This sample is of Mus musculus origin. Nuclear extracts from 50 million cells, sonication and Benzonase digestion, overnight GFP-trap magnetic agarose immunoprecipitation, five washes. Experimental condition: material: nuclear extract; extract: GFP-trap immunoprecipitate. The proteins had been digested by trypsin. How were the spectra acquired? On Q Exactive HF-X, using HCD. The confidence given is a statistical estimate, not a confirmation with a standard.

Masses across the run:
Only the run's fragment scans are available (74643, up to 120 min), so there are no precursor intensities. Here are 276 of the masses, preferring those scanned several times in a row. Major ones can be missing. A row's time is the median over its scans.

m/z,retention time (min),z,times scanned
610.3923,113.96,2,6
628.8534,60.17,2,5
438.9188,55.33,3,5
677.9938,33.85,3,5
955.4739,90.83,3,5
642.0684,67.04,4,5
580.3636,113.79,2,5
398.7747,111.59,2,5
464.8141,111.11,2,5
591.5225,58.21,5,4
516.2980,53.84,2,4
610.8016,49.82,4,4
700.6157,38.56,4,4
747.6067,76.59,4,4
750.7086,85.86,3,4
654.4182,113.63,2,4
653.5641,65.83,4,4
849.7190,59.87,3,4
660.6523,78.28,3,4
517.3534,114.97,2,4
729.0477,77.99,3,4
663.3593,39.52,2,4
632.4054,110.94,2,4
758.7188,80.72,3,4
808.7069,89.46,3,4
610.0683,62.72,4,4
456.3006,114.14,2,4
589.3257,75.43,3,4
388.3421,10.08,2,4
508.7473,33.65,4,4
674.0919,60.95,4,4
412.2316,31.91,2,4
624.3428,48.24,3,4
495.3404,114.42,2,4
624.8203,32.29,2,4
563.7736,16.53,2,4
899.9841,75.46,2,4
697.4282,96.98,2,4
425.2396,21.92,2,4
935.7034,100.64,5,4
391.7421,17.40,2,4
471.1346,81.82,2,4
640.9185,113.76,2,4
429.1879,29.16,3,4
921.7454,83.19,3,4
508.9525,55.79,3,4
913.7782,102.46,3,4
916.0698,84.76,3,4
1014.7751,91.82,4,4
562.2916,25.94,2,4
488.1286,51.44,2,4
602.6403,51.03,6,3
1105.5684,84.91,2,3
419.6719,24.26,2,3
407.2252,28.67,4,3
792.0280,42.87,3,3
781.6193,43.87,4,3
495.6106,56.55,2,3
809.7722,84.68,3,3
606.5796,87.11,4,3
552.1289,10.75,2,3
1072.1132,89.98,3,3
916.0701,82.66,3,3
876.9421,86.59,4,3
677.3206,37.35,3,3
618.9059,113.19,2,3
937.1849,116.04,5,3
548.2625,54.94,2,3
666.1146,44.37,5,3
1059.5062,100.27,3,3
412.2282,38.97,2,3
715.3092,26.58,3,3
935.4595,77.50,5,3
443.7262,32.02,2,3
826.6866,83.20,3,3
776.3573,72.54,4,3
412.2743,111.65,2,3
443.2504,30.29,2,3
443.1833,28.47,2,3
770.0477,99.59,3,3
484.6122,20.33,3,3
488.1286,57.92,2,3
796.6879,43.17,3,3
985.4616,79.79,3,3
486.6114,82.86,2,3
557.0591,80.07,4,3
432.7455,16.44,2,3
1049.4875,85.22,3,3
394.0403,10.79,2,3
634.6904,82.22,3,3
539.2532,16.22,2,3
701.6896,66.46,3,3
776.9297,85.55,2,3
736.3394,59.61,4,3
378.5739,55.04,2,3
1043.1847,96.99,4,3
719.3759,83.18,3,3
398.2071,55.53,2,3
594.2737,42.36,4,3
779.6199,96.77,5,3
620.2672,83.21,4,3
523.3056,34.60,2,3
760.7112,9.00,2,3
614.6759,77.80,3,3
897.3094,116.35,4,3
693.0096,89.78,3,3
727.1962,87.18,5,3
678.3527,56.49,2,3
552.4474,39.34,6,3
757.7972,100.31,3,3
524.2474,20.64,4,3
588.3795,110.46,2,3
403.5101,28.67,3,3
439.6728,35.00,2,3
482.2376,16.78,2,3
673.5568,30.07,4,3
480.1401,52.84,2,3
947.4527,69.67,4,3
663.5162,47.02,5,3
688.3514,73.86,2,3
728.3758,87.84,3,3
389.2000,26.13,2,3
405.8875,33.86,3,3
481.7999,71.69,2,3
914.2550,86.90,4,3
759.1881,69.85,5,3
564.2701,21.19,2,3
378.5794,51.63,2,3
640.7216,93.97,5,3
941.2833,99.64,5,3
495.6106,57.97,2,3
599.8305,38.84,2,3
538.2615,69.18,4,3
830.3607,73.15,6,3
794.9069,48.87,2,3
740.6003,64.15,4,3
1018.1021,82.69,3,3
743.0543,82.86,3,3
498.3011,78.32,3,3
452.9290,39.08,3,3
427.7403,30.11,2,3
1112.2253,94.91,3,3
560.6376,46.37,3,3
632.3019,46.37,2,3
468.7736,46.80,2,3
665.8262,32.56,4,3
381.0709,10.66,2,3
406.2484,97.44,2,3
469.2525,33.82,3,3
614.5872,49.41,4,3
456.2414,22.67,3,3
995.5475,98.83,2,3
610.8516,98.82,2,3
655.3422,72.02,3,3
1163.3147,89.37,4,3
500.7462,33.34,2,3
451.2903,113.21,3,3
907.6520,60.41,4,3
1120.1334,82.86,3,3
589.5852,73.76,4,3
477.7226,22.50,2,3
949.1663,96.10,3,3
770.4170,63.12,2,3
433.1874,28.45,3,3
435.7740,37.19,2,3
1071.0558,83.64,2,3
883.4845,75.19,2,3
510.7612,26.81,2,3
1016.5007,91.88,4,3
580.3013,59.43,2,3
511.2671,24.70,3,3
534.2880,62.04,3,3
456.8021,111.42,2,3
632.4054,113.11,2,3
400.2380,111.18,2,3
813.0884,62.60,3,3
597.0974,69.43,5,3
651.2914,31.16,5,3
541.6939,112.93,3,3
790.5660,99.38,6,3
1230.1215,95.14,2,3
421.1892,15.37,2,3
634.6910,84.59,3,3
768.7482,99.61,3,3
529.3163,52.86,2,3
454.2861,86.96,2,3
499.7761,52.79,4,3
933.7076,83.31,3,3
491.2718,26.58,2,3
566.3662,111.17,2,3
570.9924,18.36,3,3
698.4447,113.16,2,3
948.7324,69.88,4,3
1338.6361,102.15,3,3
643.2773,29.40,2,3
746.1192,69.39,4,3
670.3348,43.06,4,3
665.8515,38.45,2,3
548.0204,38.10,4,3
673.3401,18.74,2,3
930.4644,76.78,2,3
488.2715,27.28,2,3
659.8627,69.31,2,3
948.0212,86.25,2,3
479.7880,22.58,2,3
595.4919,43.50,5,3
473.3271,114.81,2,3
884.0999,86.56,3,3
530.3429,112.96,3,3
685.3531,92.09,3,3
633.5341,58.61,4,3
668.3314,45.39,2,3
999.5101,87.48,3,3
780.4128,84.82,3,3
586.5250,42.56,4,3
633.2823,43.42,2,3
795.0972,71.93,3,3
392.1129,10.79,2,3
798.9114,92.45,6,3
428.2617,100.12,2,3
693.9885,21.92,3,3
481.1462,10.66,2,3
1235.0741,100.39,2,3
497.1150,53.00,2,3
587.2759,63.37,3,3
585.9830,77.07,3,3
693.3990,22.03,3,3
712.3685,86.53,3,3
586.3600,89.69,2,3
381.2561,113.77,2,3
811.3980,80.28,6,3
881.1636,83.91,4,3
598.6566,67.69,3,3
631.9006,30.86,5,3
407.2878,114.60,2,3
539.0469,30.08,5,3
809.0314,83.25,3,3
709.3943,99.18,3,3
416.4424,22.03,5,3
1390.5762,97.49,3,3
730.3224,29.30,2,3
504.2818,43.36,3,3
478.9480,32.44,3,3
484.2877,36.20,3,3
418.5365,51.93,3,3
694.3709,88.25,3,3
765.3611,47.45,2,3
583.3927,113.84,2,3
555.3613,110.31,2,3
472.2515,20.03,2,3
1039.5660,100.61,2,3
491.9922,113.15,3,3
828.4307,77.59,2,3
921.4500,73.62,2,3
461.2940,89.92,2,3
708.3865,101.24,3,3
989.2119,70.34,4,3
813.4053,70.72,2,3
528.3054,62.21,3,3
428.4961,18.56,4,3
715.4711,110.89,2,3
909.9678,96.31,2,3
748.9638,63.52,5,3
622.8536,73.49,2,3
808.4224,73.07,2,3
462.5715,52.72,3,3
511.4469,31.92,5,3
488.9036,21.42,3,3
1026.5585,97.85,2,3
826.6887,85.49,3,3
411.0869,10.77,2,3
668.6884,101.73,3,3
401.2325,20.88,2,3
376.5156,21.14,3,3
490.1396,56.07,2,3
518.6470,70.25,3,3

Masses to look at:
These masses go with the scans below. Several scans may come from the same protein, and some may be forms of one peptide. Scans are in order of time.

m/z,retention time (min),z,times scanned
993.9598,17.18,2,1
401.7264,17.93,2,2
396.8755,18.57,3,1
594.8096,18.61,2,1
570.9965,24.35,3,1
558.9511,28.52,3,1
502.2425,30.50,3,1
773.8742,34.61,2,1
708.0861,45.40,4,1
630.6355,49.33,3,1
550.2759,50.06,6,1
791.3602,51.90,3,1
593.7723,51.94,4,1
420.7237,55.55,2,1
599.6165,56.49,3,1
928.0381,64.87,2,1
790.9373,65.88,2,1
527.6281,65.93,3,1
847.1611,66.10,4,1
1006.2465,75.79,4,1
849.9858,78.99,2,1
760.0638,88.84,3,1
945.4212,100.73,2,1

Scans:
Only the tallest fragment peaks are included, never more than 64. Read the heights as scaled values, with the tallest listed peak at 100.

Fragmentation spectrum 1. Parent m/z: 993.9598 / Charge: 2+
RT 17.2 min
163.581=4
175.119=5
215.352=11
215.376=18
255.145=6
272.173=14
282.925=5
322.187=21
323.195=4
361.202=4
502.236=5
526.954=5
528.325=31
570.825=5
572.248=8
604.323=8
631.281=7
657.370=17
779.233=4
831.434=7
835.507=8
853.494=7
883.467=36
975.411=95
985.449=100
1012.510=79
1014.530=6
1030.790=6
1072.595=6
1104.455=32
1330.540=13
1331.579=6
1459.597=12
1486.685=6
Assigned peaks: parent-NH3^2 at 985.449 | b9 at 975.411 | y8 at 1012.510 | y7 at 883.467 | b10 at 1104.455 | y4 at 528.325 | y5 at 657.370 | y2 at 272.173 | b12 at 1330.540 | b13 at 1459.597 | b6 at 631.281 | y2-NH3 at 255.145 | y1 at 175.119 | b5 at 502.236
Best match: NSGSREQTDEPEEKQPR
Match probability: 99%
Protein: Zinc finger CCCH domain-containing protein 8 (Zc3h8, Q9JJ48)

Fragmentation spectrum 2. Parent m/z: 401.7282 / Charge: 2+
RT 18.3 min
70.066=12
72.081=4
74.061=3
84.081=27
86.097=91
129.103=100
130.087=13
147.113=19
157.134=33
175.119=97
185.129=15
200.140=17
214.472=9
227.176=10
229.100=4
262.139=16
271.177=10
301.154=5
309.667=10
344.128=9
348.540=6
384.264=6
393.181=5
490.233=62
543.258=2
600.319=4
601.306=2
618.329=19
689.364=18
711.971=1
Assigned peaks: y1-H2O at 129.103 | immonium L/I at 86.097 | y4 at 490.233 | a2 at 157.134 | immonium K-NH3 at 84.081 | y1 at 147.113 | y5 at 618.329 | y6 at 689.364 | int(AK) at 200.140 | y2 at 262.139 | b2 at 185.129 | y1-NH3 at 130.087 | immonium P at 70.066 | y5^2 at 309.667 | int(PMD) at 344.128 | y3 at 393.181 | y5-NH3^2 at 301.154 | y5-H2O at 600.319 | int(PM) at 229.100 | y5-NH3 at 601.306
Best match: LAKPMDK
Match probability: 99%
Protein: DBIRD complex subunit ZNF326 (Znf326, O88291)

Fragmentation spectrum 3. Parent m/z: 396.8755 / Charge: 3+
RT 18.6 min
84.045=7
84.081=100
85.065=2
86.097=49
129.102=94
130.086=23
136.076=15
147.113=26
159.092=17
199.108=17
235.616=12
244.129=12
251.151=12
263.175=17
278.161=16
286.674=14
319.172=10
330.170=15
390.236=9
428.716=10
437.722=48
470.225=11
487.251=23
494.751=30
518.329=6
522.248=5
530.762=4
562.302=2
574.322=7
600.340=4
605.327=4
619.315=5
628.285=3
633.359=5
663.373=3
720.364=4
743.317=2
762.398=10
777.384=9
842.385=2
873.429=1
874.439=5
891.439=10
Assigned peaks: immonium K-NH3 at 84.081 | y9^2 at 437.722 | immonium W at 159.092 | y3 at 319.172 | y9-H2O^2 at 428.716 | y8 at 777.384 | y10-NH3^2 at 522.248 | y6 at 619.315 | y9 at 874.439 | y10^2 at 530.762 | y7 at 720.364
Best match: KWPGTGDKGSR
Match probability: 99%
Protein: Zinc finger CCCH domain-containing protein 8 (Zc3h8, Q9JJ48)

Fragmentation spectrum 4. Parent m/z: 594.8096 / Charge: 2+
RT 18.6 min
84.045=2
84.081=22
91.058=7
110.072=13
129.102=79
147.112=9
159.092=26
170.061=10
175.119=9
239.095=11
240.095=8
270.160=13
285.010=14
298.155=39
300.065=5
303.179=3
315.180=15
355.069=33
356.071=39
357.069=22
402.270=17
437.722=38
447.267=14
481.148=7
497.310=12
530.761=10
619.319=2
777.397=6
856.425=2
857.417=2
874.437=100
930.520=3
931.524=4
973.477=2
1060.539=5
The same neutral mass as scan 3, at another charge and at about the same time. The peaks in common include scan 3's y6, y9, y9^2 and y10^2.
Assigned peaks: y9 at 874.437 | b2-NH3 at 298.155 | y9^2 at 437.722 | immonium W at 159.092 | immonium K-NH3 at 84.081 | b2 at 315.180 | y4 at 447.267 | y10^2 at 530.761 | y1 at 175.119 | y6 at 619.319 | y9-H2O at 856.425 | y9-NH3 at 857.417
Best match: KWPGTGDKGSR
Match probability: 99%
Protein: Zinc finger CCCH domain-containing protein 8 (Zc3h8, Q9JJ48)

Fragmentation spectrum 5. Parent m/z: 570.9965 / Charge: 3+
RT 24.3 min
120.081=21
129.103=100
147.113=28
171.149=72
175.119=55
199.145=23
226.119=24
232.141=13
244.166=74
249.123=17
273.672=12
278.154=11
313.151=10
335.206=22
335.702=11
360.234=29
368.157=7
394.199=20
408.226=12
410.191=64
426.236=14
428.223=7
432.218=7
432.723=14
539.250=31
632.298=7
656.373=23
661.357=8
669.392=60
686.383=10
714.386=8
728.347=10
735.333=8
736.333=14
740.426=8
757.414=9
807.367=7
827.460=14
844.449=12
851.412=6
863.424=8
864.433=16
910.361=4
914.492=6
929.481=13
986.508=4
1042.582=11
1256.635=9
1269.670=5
Assigned peaks: y1-H2O at 129.103 | y2 at 244.166 | a2 at 171.149 | y6 at 669.392 | y1 at 147.113 | b2 at 199.145 | y6^2 at 335.206 | int(PQSI) at 426.236 | y8 at 827.460 | b11 at 1042.582 | int(PQS) at 313.151 | y13 at 1256.635 | y7 at 740.426 | y9 at 914.492
Best match: VVKKPASSSSAPQSIPK
Match probability: 99%
Protein: Enhancer of mRNA-decapping protein 3 (Edc3, Q8K2D3)

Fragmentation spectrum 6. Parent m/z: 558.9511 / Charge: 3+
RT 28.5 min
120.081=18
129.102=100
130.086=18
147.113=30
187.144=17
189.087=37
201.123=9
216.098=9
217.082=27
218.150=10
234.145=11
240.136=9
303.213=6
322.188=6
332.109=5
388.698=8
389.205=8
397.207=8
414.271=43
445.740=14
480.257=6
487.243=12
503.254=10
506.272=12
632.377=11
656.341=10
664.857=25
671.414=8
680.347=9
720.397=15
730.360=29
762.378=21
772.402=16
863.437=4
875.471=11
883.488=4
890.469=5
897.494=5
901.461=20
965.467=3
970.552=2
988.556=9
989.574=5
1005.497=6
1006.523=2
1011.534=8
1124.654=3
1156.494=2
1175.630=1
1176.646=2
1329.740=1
Assigned peaks: y1-H2O at 129.102 | y1 at 147.113 | y11^2 at 664.857 | immonium F at 120.081 | y1-NH3 at 130.086 | y13^2 at 772.402 | y8^2 at 506.272 | y5 at 632.377 | y11-NH3^2 at 656.341 | y8 at 1011.534 | y2 at 303.213 | y7 at 897.494
Best match: MSQGFINQHTVERK
Match probability: 99%
Protein: Zinc finger CCCH domain-containing protein 8 (Zc3h8, Q9JJ48)

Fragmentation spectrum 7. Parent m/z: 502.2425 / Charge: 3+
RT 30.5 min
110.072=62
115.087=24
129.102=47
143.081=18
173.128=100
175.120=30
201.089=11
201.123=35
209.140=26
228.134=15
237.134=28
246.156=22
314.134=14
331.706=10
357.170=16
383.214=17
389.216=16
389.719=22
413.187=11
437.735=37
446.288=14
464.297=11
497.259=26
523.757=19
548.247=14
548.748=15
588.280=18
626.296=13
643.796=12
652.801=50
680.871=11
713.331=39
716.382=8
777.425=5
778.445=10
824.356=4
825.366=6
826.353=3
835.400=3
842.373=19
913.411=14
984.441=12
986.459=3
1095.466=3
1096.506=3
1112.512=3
Assigned peaks: a2 at 173.128 | y12^2 at 652.801 | y8^2 at 437.735 | b2 at 201.123 | y1 at 175.120 | y10^2 at 523.757 | y11^2 at 588.280 | y12-H2O^2 at 643.796
Best match: SIEEGDGAFGRNPR
Match probability: 90%
Protein: GRB10-interacting GYF protein 1 (Gigyf1, Q99MR1)
Probably mixed in: HVKVPTDIQAAESENHAR, 4+, precursor 501.26. Ions: b2 at 237.134 | y2 at 246.156 | y3 at 383.214 | b4 at 464.297 | y4 at 497.259 | y5 at 626.296 | y6 at 713.331 | b7 at 777.425 | y7 at 842.373 | y8 at 913.411 | y9 at 984.441 | y10 at 1112.512

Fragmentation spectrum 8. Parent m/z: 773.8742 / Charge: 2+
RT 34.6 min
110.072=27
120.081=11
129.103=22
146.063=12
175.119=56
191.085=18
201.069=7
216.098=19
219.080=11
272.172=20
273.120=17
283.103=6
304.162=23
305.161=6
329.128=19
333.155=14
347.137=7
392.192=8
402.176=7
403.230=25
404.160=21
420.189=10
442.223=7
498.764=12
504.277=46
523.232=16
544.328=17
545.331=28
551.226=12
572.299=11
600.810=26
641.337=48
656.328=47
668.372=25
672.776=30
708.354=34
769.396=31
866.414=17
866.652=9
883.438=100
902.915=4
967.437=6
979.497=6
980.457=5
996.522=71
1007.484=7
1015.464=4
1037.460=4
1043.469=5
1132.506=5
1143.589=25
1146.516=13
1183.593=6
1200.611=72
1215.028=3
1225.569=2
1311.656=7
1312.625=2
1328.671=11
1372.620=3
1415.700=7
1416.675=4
Relative to scan 6, this peptide measures about 128.10 Da lighter. Shifted by that mass, divided by the ion's charge: that scan's y2 to 175.119 (y1 here), y5 to 504.277 (y4 here), y7 to 769.396 (y6 here), y8 to 883.438 (y7 here), y8^2 to 442.223 (y7^2 here).
Assigned peaks: y7 at 883.438 | y10 at 1200.611 | y8 at 996.522 | y1 at 175.119 | y5 at 641.337 | y11-NH3^2 at 656.328 | y4 at 504.277 | y12^2 at 708.354 | y6 at 769.396 | immonium H at 110.072 | y10^2 at 600.810 | y9 at 1143.589 | y3 at 403.230 | y2 at 304.162 | b4 at 404.160 | int(SQ) at 216.098 | b3-H2O at 329.128 | a2 at 191.085 | int(SQG) at 273.120 | y7-NH3 at 866.414 | a5 at 523.232 | int(QGF) at 333.155 | y8^2 at 498.764 | b5 at 551.226 | y9^2 at 572.299 | immonium F at 120.081 | b2 at 219.080 | y11 at 1328.671 | int(SQGF) at 420.189 | y12 at 1415.700 | y7^2 at 442.223 | b2-H2O at 201.069 | b3 at 347.137 | y10-NH3 at 1183.593 | y8-NH3 at 979.497 | b9 at 1043.469 | b12 at 1372.620 | b11-H2O at 1225.569
Best match: MSQGFINQHTVER
Match probability: 99%
Protein: Zinc finger CCCH domain-containing protein 8 (Zc3h8, Q9JJ48)

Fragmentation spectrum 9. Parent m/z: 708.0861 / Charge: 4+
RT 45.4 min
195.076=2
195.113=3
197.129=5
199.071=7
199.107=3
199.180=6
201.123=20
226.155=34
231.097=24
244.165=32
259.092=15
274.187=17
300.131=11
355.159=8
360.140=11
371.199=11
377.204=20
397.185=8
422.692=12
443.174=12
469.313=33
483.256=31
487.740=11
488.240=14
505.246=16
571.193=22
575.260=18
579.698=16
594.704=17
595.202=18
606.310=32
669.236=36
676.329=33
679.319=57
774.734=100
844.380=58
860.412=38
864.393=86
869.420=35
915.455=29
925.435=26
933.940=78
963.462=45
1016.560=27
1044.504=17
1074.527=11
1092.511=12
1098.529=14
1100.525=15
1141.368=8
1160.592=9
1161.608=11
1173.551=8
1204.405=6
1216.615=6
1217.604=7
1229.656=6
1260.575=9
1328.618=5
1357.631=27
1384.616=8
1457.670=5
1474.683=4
Assigned peaks: y7 at 864.393 | b17^2 at 933.940 | y8 at 963.462 | b16-H2O^2 at 860.412 | b16^2 at 869.420 | b2 at 226.155 | b12^2 at 676.329 | y5 at 606.310 | b5 at 483.256 | b17-NH3^2 at 925.435 | y3 at 377.204 | y4-NH3 at 488.240 | y9 at 1092.511 | int(EET) at 360.140 | int(PAAD) at 355.159
Best match: KPAADPEERIDEIDGTEVEETQTEK
Match probability: 90%
Protein: Zinc finger CCCH domain-containing protein 8 (Zc3h8, Q9JJ48)

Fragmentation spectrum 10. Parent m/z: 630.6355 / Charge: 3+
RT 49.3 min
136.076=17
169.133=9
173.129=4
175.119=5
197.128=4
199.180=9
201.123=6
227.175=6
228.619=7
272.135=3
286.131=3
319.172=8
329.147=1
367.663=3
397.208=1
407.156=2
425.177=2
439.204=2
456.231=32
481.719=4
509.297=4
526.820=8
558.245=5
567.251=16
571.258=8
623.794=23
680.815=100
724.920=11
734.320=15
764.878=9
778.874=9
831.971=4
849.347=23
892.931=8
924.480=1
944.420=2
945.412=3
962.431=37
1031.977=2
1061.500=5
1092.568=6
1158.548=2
Assigned peaks: none
Best match: unassigned

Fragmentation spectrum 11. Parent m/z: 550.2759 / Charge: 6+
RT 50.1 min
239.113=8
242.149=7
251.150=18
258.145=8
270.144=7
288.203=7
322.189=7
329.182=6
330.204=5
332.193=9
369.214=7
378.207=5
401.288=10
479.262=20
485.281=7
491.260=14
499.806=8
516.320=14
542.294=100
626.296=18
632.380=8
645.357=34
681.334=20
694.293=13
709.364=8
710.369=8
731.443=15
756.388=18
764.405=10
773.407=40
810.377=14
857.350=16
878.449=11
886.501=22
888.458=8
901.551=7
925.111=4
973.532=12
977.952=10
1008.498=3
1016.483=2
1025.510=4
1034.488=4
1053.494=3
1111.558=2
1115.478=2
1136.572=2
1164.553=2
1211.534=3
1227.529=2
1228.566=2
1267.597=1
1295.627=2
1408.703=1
Assigned peaks: b5 at 681.334 | b6 at 810.377 | y2-NH3 at 258.145 | b8 at 1053.494 | b17-NH3^2 at 1016.483 | y9 at 1111.558 | b10 at 1295.627 | b11 at 1408.703
Best match: FRTFEEKDIELHLESSSHQETLDHIQK
Match probability: 60%
Protein: DBIRD complex subunit ZNF326 (Znf326, O88291), if the peptide is right

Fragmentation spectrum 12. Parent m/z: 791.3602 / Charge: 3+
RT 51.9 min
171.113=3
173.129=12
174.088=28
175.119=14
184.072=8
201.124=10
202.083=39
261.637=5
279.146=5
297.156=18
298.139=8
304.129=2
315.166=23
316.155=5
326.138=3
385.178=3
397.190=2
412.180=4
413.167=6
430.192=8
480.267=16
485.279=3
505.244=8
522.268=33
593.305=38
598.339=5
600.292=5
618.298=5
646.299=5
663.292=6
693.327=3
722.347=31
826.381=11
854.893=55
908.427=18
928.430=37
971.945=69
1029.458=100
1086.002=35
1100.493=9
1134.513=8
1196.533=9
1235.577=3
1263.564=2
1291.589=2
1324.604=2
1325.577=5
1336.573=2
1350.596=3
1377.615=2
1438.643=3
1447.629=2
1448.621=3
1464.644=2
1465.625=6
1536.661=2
Assigned peaks: y19^2 at 1029.458 | y18^2 at 971.945 | y16^2 at 854.893 | b2 at 202.083 | y5 at 593.305 | y17^2 at 928.430 | y20^2 at 1086.002 | y4 at 522.268 | y6 at 722.347 | a2 at 174.088 | b3 at 315.166 | y7 at 908.427 | y5^2 at 297.156 | y1 at 175.119 | int(SL-CO) at 173.129 | y15^2 at 826.381 | int(SL) at 201.124 | y11 at 1196.533 | b3-NH3 at 298.139 | b2-H2O at 184.072 | y4-NH3 at 505.244 | b4 at 430.192 | b4-NH3 at 413.167 | y4^2 at 261.637 | b4-H2O at 412.180 | y13 at 1438.643 | b15-NH3+i at 1448.621 | b15-NH3 at 1447.629 | y12 at 1324.604 | b15 at 1464.644 | b14 at 1377.615
Best match: NSLDSFGGRNQGGSSWEAPYSR
Match probability: 99%
Protein: DBIRD complex subunit ZNF326 (Znf326, O88291)

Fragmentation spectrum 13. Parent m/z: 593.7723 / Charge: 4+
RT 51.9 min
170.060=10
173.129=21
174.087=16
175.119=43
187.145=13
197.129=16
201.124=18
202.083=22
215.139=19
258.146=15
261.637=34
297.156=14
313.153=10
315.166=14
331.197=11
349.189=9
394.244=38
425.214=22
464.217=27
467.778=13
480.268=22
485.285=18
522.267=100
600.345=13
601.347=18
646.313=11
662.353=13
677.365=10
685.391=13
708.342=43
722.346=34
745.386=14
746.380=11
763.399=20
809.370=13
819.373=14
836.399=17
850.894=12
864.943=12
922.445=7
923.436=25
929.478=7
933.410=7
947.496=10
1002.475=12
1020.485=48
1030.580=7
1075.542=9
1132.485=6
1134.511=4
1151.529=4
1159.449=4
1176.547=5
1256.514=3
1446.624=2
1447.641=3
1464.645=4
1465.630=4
Same neutral mass as scan 12, at another charge and at about the same time. The peaks in common include that scan's b2, b3, b15, y1, y4, y4^2, y5^2 and y6.
Assigned peaks: y4 at 522.267 | y1 at 175.119 | y4^2 at 261.637 | y6 at 722.346 | b2 at 202.083 | y3 at 425.214 | a2 at 174.087 | b3 at 315.166 | y5^2 at 297.156 | b11 at 1176.547 | b15 at 1464.645 | b15-H2O at 1446.624
Best match: NSLDSFGGRNQGGSSWEAPYSR
Match probability: 90%
Protein: DBIRD complex subunit ZNF326 (Znf326, O88291)

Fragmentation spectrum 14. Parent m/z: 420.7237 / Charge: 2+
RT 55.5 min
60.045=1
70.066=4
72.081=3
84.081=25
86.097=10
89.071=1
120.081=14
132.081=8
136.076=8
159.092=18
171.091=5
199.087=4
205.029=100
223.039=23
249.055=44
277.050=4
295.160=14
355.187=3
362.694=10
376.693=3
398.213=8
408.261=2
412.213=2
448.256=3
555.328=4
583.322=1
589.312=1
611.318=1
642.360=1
Assigned peaks: none
Best match: no confident match

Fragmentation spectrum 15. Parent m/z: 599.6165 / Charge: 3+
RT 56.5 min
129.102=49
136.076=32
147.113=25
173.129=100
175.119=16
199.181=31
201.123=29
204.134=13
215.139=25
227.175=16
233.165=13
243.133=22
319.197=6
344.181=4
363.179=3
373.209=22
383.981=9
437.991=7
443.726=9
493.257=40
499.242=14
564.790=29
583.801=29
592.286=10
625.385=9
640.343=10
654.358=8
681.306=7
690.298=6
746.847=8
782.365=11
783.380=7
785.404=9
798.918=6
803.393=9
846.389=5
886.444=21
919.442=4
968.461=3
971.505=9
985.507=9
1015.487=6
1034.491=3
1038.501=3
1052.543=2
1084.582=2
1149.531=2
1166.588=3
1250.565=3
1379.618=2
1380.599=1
Assigned peaks: none
Best match: no reliable match
Part of the spectrum fits: KFVIHPESNNLIIIETDHNAYTEATK, 5+, precursor 600.31. Ions: y1 at 147.113 | y3 at 319.197 | b5 at 625.385 | y9 at 1034.491 | b10 at 1166.588 | y11 at 1250.565

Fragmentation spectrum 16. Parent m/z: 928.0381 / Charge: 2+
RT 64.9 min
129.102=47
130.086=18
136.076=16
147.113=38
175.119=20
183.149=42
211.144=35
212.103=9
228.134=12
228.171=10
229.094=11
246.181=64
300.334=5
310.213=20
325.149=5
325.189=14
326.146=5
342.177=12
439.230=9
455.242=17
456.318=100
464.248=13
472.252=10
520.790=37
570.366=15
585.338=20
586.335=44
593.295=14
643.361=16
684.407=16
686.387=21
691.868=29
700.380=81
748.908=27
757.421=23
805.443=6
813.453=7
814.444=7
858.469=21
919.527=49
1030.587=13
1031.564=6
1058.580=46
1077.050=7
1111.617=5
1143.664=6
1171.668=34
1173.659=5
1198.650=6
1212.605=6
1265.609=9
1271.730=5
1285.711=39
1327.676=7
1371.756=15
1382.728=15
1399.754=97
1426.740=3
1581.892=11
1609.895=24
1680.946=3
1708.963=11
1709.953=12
Assigned peaks: y4 at 456.318 | b13 at 1399.754 | b13^2 at 700.380 | y2 at 246.181 | parent-NH3^2 at 919.527 | y1-H2O at 129.102 | b10 at 1058.580 | b11^2 at 586.335 | int(PI-CO) at 183.149 | b12 at 1285.711 | y1 at 147.113 | b10-H2O^2 at 520.790 | int(PI) at 211.144 | b11 at 1171.668 | b13-NH3^2 at 691.868 | b14^2 at 748.908 | b15 at 1609.895 | b7 at 757.421 | b8 at 858.469 | b6 at 686.387 | b5 at 585.338 | int(PIV) at 310.213 | y1-NH3 at 130.086 | b12^2 at 643.361 | y6 at 684.407 | a13 at 1371.756 | y5 at 570.366 | b13-NH3 at 1382.728 | int(NPI) at 325.189 | a10 at 1030.587 | b9-H2O^2 at 464.248 | b16+i at 1709.953 | int(LN) at 228.134 | int(LNN) at 342.177 | int(NN) at 229.094 | a15 at 1581.892 | b16 at 1708.963 | b4 at 472.252 | y2-H2O at 228.171 | int(NP) at 212.103 | int(LNNP) at 439.230 | b15^2 at 805.443 | int(NNP) at 326.146 | y16-H2O at 1680.946
Best match: RESVLTATSILNNPIVK
Match probability: 99%
Protein: DBIRD complex subunit ZNF326 (Znf326, O88291)

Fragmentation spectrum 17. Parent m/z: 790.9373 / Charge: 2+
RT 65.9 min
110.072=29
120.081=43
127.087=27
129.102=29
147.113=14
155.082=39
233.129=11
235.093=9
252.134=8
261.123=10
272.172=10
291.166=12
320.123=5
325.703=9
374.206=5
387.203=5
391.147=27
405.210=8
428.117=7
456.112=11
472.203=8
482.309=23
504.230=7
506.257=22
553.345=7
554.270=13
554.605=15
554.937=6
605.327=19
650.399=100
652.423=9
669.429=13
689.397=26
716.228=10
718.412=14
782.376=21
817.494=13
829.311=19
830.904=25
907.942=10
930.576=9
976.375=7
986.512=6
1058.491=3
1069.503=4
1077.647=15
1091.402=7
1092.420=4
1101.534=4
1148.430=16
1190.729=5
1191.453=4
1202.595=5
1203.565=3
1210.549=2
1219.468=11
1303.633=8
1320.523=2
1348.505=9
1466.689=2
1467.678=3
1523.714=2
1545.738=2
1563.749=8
Assigned peaks: immonium F at 120.081 | y1-H2O at 129.102 | b3 at 391.147 | y7 at 689.397 | y10 at 1077.647 | y1 at 147.113 | y8 at 817.494 | a2 at 235.093 | y9 at 930.576 | b4 at 504.230 | y11 at 1190.729
Best match: MMQIFIKPGGAFIK
Match probability: 90%
Protein: DBIRD complex subunit ZNF326 (Znf326, O88291)

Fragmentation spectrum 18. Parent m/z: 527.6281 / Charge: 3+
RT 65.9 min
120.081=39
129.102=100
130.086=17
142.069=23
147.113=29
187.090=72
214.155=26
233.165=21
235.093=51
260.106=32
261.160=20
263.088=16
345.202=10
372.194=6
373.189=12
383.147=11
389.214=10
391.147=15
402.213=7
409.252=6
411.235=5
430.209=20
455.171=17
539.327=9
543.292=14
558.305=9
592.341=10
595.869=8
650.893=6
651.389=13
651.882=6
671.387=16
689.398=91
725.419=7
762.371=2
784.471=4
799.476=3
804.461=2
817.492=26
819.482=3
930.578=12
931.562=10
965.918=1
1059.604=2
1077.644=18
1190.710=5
The same neutral mass as scan 17, in a different charge state and at about the same time. Recurring here: scan 17's b3, y1, y7, y8, y9 and y10.
Assigned peaks: y1-H2O at 129.102 | y7 at 689.398 | a2 at 235.093 | immonium F at 120.081 | int(MQ) at 260.106 | y1 at 147.113 | y8 at 817.492 | int(IF-CO) at 233.165 | int(IF) at 261.160 | int(PGGAF) at 430.209 | y10 at 1077.644 | y1-NH3 at 130.086 | b2 at 263.088 | b3 at 391.147 | int(PGGAFI) at 543.292 | y12-NH3^2 at 651.389 | int(MQI) at 373.189 | y9 at 930.578 | y6 at 592.341 | y7^2 at 345.202 | y10^2 at 539.327 | y11^2 at 595.869 | y13^2 at 725.419 | y8^2 at 409.252
Best match: MMQIFIKPGGAFIK
Match probability: 99%
Protein: DBIRD complex subunit ZNF326 (Znf326, O88291)

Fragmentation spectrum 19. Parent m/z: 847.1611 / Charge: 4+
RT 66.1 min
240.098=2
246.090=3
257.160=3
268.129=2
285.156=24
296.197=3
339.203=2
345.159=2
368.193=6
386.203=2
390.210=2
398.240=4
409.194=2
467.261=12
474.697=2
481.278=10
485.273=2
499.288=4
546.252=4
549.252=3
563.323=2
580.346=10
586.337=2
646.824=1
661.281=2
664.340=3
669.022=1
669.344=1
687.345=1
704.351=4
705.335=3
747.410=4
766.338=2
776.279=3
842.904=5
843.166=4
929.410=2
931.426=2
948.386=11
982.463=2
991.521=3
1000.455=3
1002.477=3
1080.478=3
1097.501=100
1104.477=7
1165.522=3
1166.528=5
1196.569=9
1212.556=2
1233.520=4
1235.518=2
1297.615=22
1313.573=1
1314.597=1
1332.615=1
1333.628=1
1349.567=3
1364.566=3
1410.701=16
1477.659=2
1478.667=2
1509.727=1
Assigned peaks: y8 at 948.386 | y10 at 1104.477 | parent-NH3^4 at 842.904 | b10-NH3+i at 1166.528 | y11 at 1233.520 | b6-H2O at 704.351 | y4 at 546.252 | b10-NH3 at 1165.522 | b6-NH3 at 705.335 | b9-NH3 at 1002.477 | y12 at 1364.566 | b8-NH3 at 931.426 | b2-NH3 at 240.098 | y8^2 at 474.697 | y3 at 409.194 | y13+i at 1478.667 | y5 at 661.281 | y13 at 1477.659 | y23^2 at 1332.615 | b11-H2O^2 at 646.824
Best match: QQTLNHPEAYKIIEKDIMEGVTADDHMMK
Match probability: 90%
Protein: DBIRD complex subunit ZNF326 (Znf326, O88291)
Probably mixed in: NAVITVPAYFNDSQR, 2+, precursor 847.93. Ions: b3 at 285.156 | y3 at 390.210 | b4 at 398.240 | b5 at 499.288 | y7 at 929.410 | y9 at 1097.501 | y10 at 1196.569 | y11 at 1297.615 | y12 at 1410.701

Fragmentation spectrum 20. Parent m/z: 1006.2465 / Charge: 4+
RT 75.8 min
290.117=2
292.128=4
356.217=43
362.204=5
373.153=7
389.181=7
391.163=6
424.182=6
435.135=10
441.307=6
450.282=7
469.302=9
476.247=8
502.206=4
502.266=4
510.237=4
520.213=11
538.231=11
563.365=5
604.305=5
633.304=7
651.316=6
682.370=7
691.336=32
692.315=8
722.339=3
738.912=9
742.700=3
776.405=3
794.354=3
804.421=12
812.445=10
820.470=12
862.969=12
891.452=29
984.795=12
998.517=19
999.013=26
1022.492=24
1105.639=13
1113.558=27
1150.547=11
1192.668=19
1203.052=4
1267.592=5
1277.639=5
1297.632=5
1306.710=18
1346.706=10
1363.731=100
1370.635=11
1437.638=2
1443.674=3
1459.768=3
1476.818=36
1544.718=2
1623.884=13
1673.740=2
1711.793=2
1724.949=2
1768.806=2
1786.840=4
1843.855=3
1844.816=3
Assigned peaks: b3 at 356.217 | y7 at 691.336 | y9 at 891.452 | y10 at 1022.492 | y8 at 804.421 | y13 at 1370.635 | y11 at 1150.547 | b4 at 469.302 | y5 at 476.247 | a4 at 441.307 | int(PGPGD) at 424.182 | y6 at 604.305 | y4 at 362.204 | y35-NH3^2 at 1768.806
Best match: ILEIPGPGDNQQVGDLHQTELGPSGVGYQMSISQNGTGK
Match probability: 90%
Protein: Enhancer of mRNA-decapping protein 3 (Edc3, Q8K2D3)

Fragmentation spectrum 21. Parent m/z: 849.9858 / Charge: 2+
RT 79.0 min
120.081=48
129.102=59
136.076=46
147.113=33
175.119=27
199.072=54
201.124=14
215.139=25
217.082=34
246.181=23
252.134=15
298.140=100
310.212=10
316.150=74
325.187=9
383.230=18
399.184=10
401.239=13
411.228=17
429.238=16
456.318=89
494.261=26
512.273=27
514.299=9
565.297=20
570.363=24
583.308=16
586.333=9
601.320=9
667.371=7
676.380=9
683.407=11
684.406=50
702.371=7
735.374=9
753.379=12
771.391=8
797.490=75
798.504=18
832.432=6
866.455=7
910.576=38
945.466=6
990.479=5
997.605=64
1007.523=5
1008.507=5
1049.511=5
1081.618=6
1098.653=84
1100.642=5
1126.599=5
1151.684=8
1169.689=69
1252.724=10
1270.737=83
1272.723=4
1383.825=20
Relative to scan 16, this peptide measures about 156.10 Da lighter. Shared peaks include scan 16's y1, y2, y4, y5 and y6. Shifted by that mass: that scan's b4 to 316.150 (b3 here), b5 to 429.238 (b4 here), b7 to 601.320 (b6 here), b8 to 702.371 (b7 here).
Assigned peaks: b3-H2O at 298.140 | y4 at 456.318 | y10 at 1098.653 | y12 at 1270.737 | y7 at 797.490 | b3 at 316.150 | y11 at 1169.689 | y9 at 997.605 | y1-H2O at 129.102 | b2-H2O at 199.072 | y6 at 684.406 | y8 at 910.576 | b2 at 217.082 | y1 at 147.113 | b5-H2O at 512.273 | int(LT) at 215.139 | y5 at 570.363 | y2 at 246.181 | y13 at 1383.825 | b4-H2O at 411.228 | b6-H2O at 583.308 | b4 at 429.238 | int(SI) at 201.124 | a4 at 401.239 | y13-H2O^2 at 683.407 | int(PIV) at 310.212 | y12-H2O at 1252.724 | int(NPI) at 325.187 | b6 at 601.320 | b8-H2O at 771.391 | y11-H2O at 1151.684 | b7 at 702.371 | y10-NH3 at 1081.618
Best match: ESVLTATSILNNPIVK
Match probability: 99%
Protein: DBIRD complex subunit ZNF326 (Znf326, O88291)

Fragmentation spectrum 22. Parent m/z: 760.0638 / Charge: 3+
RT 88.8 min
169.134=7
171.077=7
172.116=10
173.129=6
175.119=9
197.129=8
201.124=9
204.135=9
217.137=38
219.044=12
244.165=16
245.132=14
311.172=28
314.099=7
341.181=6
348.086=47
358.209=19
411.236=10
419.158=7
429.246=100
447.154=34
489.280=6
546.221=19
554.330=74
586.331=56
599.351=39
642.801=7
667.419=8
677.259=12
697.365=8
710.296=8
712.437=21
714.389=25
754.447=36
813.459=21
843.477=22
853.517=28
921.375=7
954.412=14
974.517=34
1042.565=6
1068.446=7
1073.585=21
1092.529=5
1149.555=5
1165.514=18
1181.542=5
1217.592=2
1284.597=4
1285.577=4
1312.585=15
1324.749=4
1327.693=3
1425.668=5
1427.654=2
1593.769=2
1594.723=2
Assigned peaks: y5 at 554.330 | a2 at 217.137 | y7 at 754.447 | int(PVN) at 311.172 | y8 at 853.517 | y3 at 358.209 | b9 at 1165.514 | y2 at 244.165 | b10 at 1312.585 | b7 at 954.412 | b2 at 245.132 | y6 at 667.419 | y3-NH3 at 341.181 | b11 at 1425.668 | a10 at 1284.597 | b13-H2O at 1593.769
Best match: MIYFFHDPNFLVSIPVNPK
Match probability: 99%
Protein: Tumor rejection antigen P815A (Trap1a, P19473)

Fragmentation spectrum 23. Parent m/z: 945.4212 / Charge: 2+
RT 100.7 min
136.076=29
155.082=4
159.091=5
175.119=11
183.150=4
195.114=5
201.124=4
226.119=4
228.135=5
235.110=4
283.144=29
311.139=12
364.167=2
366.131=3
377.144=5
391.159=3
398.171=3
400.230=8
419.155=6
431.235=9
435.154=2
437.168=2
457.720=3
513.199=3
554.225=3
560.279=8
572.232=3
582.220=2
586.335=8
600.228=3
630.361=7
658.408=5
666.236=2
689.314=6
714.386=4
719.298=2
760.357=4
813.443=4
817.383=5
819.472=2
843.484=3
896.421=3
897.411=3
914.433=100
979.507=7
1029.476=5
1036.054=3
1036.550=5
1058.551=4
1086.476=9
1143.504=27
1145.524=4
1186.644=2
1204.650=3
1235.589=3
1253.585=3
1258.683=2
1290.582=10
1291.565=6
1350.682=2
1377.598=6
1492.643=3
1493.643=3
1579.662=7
Assigned peaks: none
Best match: none found

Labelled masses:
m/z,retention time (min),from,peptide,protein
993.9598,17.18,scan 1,NSGSREQTDEPEEKQPR,Zc3h8
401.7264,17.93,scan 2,LAKPMDK,Znf326
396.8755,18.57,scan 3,KWPGTGDKGSR,Zc3h8
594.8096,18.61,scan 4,KWPGTGDKGSR,Zc3h8
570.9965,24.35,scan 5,VVKKPASSSSAPQSIPK,Edc3
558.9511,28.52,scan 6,MSQGFINQHTVERK,Zc3h8
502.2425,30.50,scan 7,SIEEGDGAFGRNPR,Gigyf1
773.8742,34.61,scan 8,MSQGFINQHTVER,Zc3h8
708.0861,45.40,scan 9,KPAADPEERIDEIDGTEVEETQTEK,Zc3h8
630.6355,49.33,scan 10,not assigned,-
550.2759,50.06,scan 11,FRTFEEKDIELHLESSSHQETLDHIQK (uncertain),"Znf326, if the peptide is right"
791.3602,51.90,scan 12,NSLDSFGGRNQGGSSWEAPYSR,Znf326
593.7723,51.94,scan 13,NSLDSFGGRNQGGSSWEAPYSR,Znf326
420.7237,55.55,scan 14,not assigned,-
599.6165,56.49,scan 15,not assigned,-
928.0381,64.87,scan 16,RESVLTATSILNNPIVK,Znf326
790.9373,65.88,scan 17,MMQIFIKPGGAFIK,Znf326
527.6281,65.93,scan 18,MMQIFIKPGGAFIK,Znf326
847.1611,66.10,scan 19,QQTLNHPEAYKIIEKDIMEGVTADDHMMK,Znf326
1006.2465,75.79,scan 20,ILEIPGPGDNQQVGDLHQTELGPSGVGYQMSISQNGTGK,Edc3
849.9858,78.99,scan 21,ESVLTATSILNNPIVK,Znf326
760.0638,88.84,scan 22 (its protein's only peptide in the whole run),MIYFFHDPNFLVSIPVNPK,Trap1a (rests on one peptide)
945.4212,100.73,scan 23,not assigned,-

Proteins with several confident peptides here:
- Scans 1, 3, 4, 6, 8 and 9: 5 peptides of Zinc finger CCCH domain-containing protein 8 (Zc3h8, Q9JJ48). These scans cover residues 18-42, 159-169, 174-190 and 193-206 of its 305 residues.
- Scans 2, 12, 13, 16, 17, 18, 19 and 21: 6 peptides of DBIRD complex subunit ZNF326 (Znf326, O88291). These scans cover residues 117-138, 241-254, 258-264, 373-401 and 443-459 of its 580 residues. Scan 11 may belong here too.
- Scans 5 and 20: 2 peptides of Enhancer of mRNA-decapping protein 3 (Edc3, Q8K2D3). These scans cover residues 64-119 of its 508 residues.